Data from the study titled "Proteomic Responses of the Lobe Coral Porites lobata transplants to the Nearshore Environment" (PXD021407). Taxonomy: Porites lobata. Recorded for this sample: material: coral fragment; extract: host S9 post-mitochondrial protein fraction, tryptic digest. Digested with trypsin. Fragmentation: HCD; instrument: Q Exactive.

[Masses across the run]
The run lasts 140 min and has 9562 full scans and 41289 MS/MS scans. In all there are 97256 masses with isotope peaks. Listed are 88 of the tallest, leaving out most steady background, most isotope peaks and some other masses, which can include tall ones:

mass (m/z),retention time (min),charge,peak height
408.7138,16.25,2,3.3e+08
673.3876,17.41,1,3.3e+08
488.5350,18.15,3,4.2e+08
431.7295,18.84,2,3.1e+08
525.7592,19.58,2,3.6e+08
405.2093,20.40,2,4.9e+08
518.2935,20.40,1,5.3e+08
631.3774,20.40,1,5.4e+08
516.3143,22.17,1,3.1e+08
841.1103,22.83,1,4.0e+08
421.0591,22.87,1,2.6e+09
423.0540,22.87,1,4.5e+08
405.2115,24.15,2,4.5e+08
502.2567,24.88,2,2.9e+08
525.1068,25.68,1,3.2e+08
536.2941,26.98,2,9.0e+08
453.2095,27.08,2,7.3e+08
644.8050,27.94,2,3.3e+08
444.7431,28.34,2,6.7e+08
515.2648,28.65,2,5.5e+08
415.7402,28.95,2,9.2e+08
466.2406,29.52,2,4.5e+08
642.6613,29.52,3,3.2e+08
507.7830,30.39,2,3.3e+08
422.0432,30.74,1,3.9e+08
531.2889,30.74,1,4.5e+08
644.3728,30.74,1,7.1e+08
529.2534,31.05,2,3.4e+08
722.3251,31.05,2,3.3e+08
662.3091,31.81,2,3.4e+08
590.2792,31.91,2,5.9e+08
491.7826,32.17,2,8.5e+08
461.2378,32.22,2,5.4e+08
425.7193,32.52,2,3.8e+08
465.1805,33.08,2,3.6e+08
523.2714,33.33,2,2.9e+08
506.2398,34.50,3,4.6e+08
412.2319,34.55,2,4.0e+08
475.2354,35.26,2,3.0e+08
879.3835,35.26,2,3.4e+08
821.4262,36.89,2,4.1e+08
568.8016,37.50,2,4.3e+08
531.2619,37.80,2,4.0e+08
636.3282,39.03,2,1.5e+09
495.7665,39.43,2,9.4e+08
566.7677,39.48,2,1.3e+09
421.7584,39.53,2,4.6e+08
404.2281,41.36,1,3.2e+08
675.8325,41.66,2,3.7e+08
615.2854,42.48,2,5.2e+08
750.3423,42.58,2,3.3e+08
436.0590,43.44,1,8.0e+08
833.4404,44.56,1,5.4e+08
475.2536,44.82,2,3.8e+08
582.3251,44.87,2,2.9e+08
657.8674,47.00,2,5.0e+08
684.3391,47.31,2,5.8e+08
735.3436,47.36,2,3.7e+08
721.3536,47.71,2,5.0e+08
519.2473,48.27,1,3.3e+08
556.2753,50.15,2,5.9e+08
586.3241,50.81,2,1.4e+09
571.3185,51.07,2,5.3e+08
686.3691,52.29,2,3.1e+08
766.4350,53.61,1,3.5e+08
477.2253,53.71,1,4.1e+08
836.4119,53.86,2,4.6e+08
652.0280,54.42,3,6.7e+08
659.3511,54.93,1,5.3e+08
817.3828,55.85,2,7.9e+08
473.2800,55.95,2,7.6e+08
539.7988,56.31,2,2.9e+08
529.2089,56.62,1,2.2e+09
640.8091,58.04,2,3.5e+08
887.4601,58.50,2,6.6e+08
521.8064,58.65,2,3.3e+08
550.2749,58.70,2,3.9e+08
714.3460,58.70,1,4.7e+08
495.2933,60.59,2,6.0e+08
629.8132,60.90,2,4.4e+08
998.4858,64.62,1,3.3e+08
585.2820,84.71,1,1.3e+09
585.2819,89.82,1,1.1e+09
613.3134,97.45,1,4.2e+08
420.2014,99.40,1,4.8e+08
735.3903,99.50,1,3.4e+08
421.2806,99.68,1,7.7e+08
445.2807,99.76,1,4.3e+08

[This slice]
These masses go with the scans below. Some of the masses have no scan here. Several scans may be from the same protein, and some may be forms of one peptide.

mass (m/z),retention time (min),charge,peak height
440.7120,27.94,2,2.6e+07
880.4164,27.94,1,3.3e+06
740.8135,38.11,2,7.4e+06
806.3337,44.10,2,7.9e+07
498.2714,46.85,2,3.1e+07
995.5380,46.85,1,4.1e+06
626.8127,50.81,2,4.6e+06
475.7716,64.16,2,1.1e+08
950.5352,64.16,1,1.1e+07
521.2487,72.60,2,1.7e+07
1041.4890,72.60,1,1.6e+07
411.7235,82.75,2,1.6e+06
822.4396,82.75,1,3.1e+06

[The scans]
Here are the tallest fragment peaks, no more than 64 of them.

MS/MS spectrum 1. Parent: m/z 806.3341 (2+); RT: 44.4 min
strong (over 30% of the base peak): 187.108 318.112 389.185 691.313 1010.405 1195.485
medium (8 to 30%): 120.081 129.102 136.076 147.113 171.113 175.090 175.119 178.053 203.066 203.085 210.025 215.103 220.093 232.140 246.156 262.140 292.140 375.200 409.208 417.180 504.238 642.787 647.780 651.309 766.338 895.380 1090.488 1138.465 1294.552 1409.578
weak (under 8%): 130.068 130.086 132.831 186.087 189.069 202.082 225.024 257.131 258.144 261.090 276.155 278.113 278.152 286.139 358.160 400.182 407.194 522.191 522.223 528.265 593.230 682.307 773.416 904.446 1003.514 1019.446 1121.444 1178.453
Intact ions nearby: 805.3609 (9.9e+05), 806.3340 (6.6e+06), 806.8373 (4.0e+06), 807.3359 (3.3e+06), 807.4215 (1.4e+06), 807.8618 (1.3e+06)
Best candidate: MADVGQDEDFEEAR
Match probability: 99%
Protein: argininosuccinate synthase (PLOB_00000660, A0ABN8N4B7)
Peak identities: 120.081 -> F immonium, 175.090 -> a2, 175.119 -> y1, 186.087 -> int. GQ, 187.108 -> int. DV-CO, 203.085 -> b2, 215.103 -> int. DV, 246.156 -> y2, 286.139 -> int. ADV, 318.112 -> b3, 375.200 -> y3, 389.185 -> a4, 400.182 -> int. DVGQ, 417.180 -> b4, 504.238 -> y4, 647.780 -> y11++, 651.309 -> y5, 766.338 -> y6, 895.380 -> y7, 1010.405 -> y8, 1121.444 -> y9-NH3, 1138.465 -> y9, 1178.453 -> y10-NH3, 1195.485 -> y10, 1294.552 -> y11, 1409.578 -> y12

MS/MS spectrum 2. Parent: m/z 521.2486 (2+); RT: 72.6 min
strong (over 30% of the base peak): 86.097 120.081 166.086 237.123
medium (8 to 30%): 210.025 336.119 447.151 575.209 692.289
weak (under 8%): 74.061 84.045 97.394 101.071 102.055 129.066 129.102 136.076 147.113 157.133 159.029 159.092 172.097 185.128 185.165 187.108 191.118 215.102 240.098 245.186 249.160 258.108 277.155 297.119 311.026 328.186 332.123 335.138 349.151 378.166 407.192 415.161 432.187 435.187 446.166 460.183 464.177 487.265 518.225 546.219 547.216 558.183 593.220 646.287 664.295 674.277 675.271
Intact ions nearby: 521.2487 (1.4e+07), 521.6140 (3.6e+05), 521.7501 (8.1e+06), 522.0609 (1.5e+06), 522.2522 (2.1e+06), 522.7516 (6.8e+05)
Best candidate: EQGYDVIAF
Match probability: 99%
Protein: argininosuccinate synthase (PLOB_00000660, A0ABN8N4B7)
Peak identities: 84.045 -> E-H2O immonium, 86.097 -> L/I immonium, 101.071 -> Q immonium, 102.055 -> a1, 120.081 -> F immonium, 136.076 -> Y immonium, 157.133 -> int. IA-CO, 166.086 -> y1, 185.128 -> int. IA, 187.108 -> int. DV-CO, 215.102 -> int. DV, 237.123 -> y2, 240.098 -> b2-H2O, 258.108 -> b2, 297.119 -> b3-H2O, 328.186 -> int. DVI, 336.119 -> int. GYD, 349.151 -> int. QGY, 378.166 -> int. YDV, 435.187 -> int. GYDV, 460.183 -> b4-H2O, 464.177 -> int. QGYD, 575.209 -> b5-H2O, 593.220 -> b5, 664.295 -> a6, 674.277 -> b6-H2O, 692.289 -> b6

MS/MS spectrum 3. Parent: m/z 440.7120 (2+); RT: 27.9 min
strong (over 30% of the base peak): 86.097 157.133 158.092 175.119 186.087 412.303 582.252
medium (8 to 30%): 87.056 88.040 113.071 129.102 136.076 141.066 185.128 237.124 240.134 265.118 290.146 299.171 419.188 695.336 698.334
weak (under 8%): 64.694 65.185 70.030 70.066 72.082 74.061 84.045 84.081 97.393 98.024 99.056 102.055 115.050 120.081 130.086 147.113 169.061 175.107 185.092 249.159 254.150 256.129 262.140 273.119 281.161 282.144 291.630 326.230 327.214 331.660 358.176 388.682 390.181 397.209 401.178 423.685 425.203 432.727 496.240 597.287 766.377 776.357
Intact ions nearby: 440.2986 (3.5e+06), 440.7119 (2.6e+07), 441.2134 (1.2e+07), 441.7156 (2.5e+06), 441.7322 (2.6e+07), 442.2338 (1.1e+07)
Best candidate: NAIYEDR
Match probability: 99%
Protein: argininosuccinate synthase (PLOB_00000660, A0ABN8N4B7)
Peak identities: 84.045 -> E-H2O immonium, 86.097 -> L/I immonium, 87.056 -> a1, 88.040 -> D immonium, 102.055 -> E immonium, 136.076 -> Y immonium, 157.133 -> int. AI-CO, 158.092 -> a2, 169.061 -> b2-NH3, 175.119 -> y1, 185.128 -> int. AI, 186.087 -> b2, 273.119 -> y2-NH3, 281.161 -> b3-H2O, 282.144 -> b3-NH3, 290.146 -> y2, 291.630 -> y4++, 299.171 -> b3, 401.178 -> y3-H2O, 419.188 -> y3, 582.252 -> y4, 695.336 -> y5, 766.377 -> y6

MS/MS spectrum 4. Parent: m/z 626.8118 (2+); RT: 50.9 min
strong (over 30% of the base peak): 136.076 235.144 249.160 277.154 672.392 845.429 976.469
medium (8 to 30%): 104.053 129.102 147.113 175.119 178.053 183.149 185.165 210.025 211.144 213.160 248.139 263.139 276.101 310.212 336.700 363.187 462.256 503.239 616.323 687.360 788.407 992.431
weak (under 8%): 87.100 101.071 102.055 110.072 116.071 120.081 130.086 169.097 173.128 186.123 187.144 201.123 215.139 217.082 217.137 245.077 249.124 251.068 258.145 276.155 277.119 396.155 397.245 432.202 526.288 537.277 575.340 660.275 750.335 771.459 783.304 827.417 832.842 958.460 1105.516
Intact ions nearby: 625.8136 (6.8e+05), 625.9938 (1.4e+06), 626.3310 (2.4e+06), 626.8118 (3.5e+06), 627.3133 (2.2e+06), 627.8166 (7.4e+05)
Best candidate: YLMGTAIARPC[Carbamidomethyl]
Match probability: 99%
Protein: argininosuccinate synthase (PLOB_00000660, A0ABN8N4B7)
Peak identities: 104.053 -> M immonium, 136.076 -> Y immonium, 249.160 -> a2, 276.101 -> y2, 277.154 -> b2, 432.202 -> y3, 503.239 -> y4, 616.323 -> y5, 687.360 -> y6, 788.407 -> y7, 827.417 -> y8-H2O, 845.429 -> y8, 958.460 -> y9-H2O, 976.469 -> y9

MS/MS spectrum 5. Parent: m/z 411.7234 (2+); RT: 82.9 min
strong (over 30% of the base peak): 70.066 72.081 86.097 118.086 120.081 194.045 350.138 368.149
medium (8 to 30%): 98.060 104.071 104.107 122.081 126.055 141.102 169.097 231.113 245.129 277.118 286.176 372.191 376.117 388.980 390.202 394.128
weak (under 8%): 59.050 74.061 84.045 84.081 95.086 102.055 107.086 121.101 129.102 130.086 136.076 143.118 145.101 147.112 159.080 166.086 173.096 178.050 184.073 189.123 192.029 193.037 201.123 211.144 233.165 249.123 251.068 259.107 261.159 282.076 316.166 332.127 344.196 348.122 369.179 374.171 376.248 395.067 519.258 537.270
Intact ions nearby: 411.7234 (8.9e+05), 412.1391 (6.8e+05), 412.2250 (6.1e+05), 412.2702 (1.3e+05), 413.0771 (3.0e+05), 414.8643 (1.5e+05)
Best candidate: EFIFPAV
Match probability: 95%
Protein: argininosuccinate synthase (PLOB_00000660, A0ABN8N4B7)
Peak identities: 70.066 -> P immonium, 72.081 -> V immonium, 84.045 -> E-H2O immonium, 86.097 -> L/I immonium, 102.055 -> a1, 118.086 -> y1, 120.081 -> F immonium, 141.102 -> int. PA-CO, 169.097 -> int. PA, 189.123 -> y2, 233.165 -> int. FI-CO, 245.129 -> int. FP, 249.123 -> a2, 259.107 -> b2-H2O, 261.159 -> int. FI, 277.118 -> b2, 286.176 -> y3, 316.166 -> int. FPA, 372.191 -> b3-H2O, 390.202 -> b3, 519.258 -> b4-H2O, 537.270 -> b4

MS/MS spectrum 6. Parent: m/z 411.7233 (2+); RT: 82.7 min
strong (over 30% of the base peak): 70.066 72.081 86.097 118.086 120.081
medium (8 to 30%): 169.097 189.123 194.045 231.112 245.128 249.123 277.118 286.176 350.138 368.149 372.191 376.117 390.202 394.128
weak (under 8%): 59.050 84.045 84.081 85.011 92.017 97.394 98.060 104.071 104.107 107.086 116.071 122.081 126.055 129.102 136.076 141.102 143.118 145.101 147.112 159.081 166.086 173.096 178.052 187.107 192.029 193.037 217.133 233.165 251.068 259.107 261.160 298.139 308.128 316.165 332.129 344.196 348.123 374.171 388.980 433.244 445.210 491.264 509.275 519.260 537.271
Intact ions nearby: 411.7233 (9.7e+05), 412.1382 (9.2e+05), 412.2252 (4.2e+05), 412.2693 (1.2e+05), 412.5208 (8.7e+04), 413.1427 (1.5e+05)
The same precursor as scan 5 and at about the same time. Recurring here: scan 5's b2, b3, b4, y1, y2 and y3.
Best candidate: EFIFPAV
Match probability: 95%
Protein: argininosuccinate synthase (PLOB_00000660, A0ABN8N4B7)
Peak identities: 70.066 -> P immonium, 72.081 -> V immonium, 84.045 -> E-H2O immonium, 86.097 -> L/I immonium, 118.086 -> y1, 120.081 -> F immonium, 141.102 -> int. PA-CO, 169.097 -> int. PA, 189.123 -> y2, 217.133 -> int. FP-CO, 233.165 -> int. FI-CO, 245.128 -> int. FP, 249.123 -> a2, 259.107 -> b2-H2O, 261.160 -> int. FI, 277.118 -> b2, 286.176 -> y3, 316.165 -> int. FPA, 372.191 -> b3-H2O, 390.202 -> b3, 433.244 -> y4, 509.275 -> a4, 519.260 -> b4-H2O, 537.271 -> b4

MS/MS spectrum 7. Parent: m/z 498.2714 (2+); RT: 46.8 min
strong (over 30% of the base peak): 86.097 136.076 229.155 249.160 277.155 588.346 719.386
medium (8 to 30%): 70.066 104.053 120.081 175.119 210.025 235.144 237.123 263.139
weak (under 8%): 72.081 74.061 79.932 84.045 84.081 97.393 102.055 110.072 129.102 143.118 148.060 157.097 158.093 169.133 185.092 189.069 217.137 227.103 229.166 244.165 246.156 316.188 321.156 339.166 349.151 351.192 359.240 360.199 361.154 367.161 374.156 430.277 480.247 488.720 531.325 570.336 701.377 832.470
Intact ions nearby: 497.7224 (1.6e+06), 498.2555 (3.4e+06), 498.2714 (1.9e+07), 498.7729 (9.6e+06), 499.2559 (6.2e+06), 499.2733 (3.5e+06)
Compared with scan 4, this peptide measures about 257.08 Da lighter. Shared peaks include that scan's b2. Shifted by that mass: scan 4's y3 to 175.119 (y1 here), y4 to 246.156 (y2 here), y5 to 359.240 (y3 here), y6 to 430.277 (y4 here), y7 to 531.325 (y5 here).
Best candidate: YLMGTAIAR
Match probability: 99%
Protein: argininosuccinate synthase (PLOB_00000660, A0ABN8N4B7)
Peak identities: 74.061 -> T immonium, 86.097 -> L/I immonium, 104.053 -> M immonium, 136.076 -> Y immonium, 158.093 -> y1-NH3, 175.119 -> y1, 189.069 -> int. MG, 246.156 -> y2, 249.160 -> a2, 277.155 -> b2, 351.192 -> y7-H2O++, 359.240 -> y3, 360.199 -> y7++, 361.154 -> int. MGTA, 430.277 -> y4, 531.325 -> y5, 570.336 -> y6-H2O, 588.346 -> y6, 701.377 -> y7-H2O, 719.386 -> y7, 832.470 -> y8

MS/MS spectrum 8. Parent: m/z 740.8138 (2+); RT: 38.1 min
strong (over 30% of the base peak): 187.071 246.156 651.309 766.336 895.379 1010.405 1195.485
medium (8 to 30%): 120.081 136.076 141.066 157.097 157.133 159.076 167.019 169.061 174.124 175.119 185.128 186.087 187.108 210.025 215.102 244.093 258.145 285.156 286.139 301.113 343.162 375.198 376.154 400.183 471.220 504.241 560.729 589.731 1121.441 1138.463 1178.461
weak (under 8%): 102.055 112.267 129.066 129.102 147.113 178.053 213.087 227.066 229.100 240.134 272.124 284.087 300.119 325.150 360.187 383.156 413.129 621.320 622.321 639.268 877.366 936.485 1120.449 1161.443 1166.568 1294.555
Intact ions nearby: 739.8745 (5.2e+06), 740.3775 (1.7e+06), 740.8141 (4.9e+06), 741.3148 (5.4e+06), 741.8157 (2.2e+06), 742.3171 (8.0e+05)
Against scan 1, the neutral mass is about 131.04 Da lighter. Shared peaks include scan 1's y4, y5, y6, y7, y8, y9, y10 and y11. Moved by the same mass: scan 1's b3 to 187.071 (b2 here), b4 to 286.139 (b3 here).
Best candidate: ADVGQDEDFEEAR
Match probability: 99%
Protein: argininosuccinate synthase (PLOB_00000660, A0ABN8N4B7)
Peak identities: 102.055 -> E immonium, 120.081 -> F immonium, 129.102 -> int. VG-CO, 157.097 -> int. VG, 159.076 -> a2, 169.061 -> b2-H2O, 175.119 -> y1, 186.087 -> int. GQ, 187.071 -> b2, 187.108 -> int. DV-CO, 215.102 -> int. DV, 244.093 -> int. QD, 246.156 -> y2, 258.145 -> a3, 272.124 -> int. DVG, 285.156 -> int. VGQ, 286.139 -> b3, 301.113 -> int. GQD, 325.150 -> b4-H2O, 343.162 -> b4, 375.198 -> y3, 400.183 -> int. DVGQ, 471.220 -> b5, 504.241 -> y4, 560.729 -> y9-H2O++, 589.731 -> y10-NH3++, 639.268 -> y11-NH3++, 651.309 -> y5, 766.336 -> y6, 877.366 -> y7-H2O, 895.379 -> y7, 1010.405 -> y8, 1120.449 -> y9-H2O, 1121.441 -> y9-NH3, 1138.463 -> y9, 1178.461 -> y10-NH3, 1195.485 -> y10, 1294.555 -> y11

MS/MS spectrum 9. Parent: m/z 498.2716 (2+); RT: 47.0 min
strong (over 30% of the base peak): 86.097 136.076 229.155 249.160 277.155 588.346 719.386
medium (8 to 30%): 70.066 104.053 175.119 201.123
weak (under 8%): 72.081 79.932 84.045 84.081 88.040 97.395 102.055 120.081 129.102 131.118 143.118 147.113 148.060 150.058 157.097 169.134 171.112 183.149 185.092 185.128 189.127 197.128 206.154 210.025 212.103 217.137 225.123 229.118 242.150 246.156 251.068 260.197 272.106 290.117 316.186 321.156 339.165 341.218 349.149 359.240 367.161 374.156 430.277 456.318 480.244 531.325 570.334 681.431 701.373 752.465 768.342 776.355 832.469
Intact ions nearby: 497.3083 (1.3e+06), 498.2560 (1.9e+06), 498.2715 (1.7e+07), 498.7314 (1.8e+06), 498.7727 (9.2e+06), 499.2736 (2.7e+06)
The same precursor as scan 7 and at about the same time. The peaks in common include scan 7's y1, y2, y3, y4, y5, y6, y7 and y8.
Best candidate: YLMGTAIAR
Match probability: 99%
Protein: argininosuccinate synthase (PLOB_00000660, A0ABN8N4B7)
Peak identities: 86.097 -> L/I immonium, 104.053 -> M immonium, 136.076 -> Y immonium, 175.119 -> y1, 185.128 -> int. AI, 246.156 -> y2, 249.160 -> a2, 272.106 -> int. MGT-H2O, 277.155 -> b2, 290.117 -> int. MGT, 359.240 -> y3, 430.277 -> y4, 531.325 -> y5, 570.334 -> y6-H2O, 588.346 -> y6, 701.373 -> y7-H2O, 719.386 -> y7, 832.469 -> y8

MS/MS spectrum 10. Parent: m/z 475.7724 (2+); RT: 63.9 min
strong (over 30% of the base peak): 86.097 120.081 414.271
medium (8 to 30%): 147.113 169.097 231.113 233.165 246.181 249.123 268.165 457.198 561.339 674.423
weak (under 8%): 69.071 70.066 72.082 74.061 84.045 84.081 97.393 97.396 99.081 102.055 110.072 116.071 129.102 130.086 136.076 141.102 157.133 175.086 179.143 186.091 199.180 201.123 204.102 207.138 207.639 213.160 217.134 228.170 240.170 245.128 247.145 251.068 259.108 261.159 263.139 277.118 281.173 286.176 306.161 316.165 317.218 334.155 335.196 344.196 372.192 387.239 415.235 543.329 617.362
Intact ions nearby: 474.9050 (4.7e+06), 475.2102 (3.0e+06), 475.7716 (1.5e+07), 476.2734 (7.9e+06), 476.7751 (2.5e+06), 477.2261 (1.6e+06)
Against scan 5, this peptide measures about 128.10 Da heavier. Recurring here: that scan's b2. Shifted by that mass: that scan's y1 to 246.181 (y2 here), y2 to 317.218 (y3 here), y3 to 414.271 (y4 here).
Best candidate: EFIFPAVK
Match probability: 99%
Protein: argininosuccinate synthase (PLOB_00000660, A0ABN8N4B7)
Peak identities: 70.066 -> P immonium, 72.082 -> V immonium, 84.045 -> E-H2O immonium, 84.081 -> K-NH3 immonium, 86.097 -> L/I immonium, 102.055 -> a1, 120.081 -> F immonium, 129.102 -> y1-H2O, 130.086 -> y1-NH3, 141.102 -> int. PA-CO, 147.113 -> y1, 169.097 -> int. PA, 207.639 -> y4++, 217.134 -> int. FP-CO, 228.170 -> y2-H2O, 233.165 -> int. FI-CO, 245.128 -> int. FP, 246.181 -> y2, 249.123 -> a2, 259.108 -> b2-H2O, 261.159 -> int. FI, 268.165 -> int. PAV, 277.118 -> b2, 281.173 -> y5++, 316.165 -> int. FPA, 317.218 -> y3, 372.192 -> b3-H2O, 414.271 -> y4, 415.235 -> int. FPAV, 561.339 -> y5, 674.423 -> y6

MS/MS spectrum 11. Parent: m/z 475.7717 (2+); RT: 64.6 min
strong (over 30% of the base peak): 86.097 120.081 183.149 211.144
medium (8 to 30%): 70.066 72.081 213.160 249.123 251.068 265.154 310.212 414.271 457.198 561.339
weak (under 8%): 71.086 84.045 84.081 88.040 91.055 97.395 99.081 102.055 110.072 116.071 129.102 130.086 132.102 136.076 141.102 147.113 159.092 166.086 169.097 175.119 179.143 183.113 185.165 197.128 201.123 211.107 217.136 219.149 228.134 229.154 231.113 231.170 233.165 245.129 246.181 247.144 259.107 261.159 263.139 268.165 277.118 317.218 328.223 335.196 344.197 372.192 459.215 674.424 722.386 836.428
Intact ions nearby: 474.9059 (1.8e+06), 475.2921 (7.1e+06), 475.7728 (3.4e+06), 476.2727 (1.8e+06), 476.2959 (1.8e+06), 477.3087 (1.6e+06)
Same precursor as scan 10. The peaks in common include that scan's b2, y1, y2, y3, y4, y5 and y6.
Best candidate: EFIFPAVK
Match probability: 99%
Protein: argininosuccinate synthase (PLOB_00000660, A0ABN8N4B7)
Peak identities: 70.066 -> P immonium, 72.081 -> V immonium, 84.045 -> E-H2O immonium, 84.081 -> K-NH3 immonium, 86.097 -> L/I immonium, 102.055 -> a1, 120.081 -> F immonium, 129.102 -> y1-H2O, 130.086 -> y1-NH3, 147.113 -> y1, 229.154 -> y2-NH3, 246.181 -> y2, 249.123 -> a2, 259.107 -> b2-H2O, 268.165 -> int. PAV, 277.118 -> b2, 317.218 -> y3, 372.192 -> b3-H2O, 414.271 -> y4, 561.339 -> y5, 674.424 -> y6

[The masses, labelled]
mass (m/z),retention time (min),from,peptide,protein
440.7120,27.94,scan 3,NAIYEDR,argininosuccinate synthase (A0ABN8N4B7)
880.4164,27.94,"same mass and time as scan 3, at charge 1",NAIYEDR,argininosuccinate synthase (A0ABN8N4B7)
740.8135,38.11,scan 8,ADVGQDEDFEEAR,argininosuccinate synthase (A0ABN8N4B7)
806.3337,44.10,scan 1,MADVGQDEDFEEAR,argininosuccinate synthase (A0ABN8N4B7)
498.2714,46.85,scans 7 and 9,YLMGTAIAR,argininosuccinate synthase (A0ABN8N4B7)
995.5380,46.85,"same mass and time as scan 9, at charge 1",YLMGTAIAR,argininosuccinate synthase (A0ABN8N4B7)
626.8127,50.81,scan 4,YLMGTAIARPC[Carbamidomethyl],argininosuccinate synthase (A0ABN8N4B7)
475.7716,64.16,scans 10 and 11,EFIFPAVK,argininosuccinate synthase (A0ABN8N4B7)
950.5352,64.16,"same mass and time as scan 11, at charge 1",EFIFPAVK,argininosuccinate synthase (A0ABN8N4B7)
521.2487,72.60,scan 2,EQGYDVIAF,argininosuccinate synthase (A0ABN8N4B7)
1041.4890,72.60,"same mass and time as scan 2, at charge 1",EQGYDVIAF,argininosuccinate synthase (A0ABN8N4B7)
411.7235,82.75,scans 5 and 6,EFIFPAV,argininosuccinate synthase (A0ABN8N4B7)
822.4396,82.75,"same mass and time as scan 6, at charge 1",EFIFPAV,argininosuccinate synthase (A0ABN8N4B7)

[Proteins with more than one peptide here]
- Scans 1, 2, 3, 4, 5, 6, 7, 8, 9, 10 and 11: 8 peptides of argininosuccinate synthase (PLOB_00000660, A0ABN8N4B7). These scans cover residues 27-49, 72-79 and 81-98 of its 415 residues.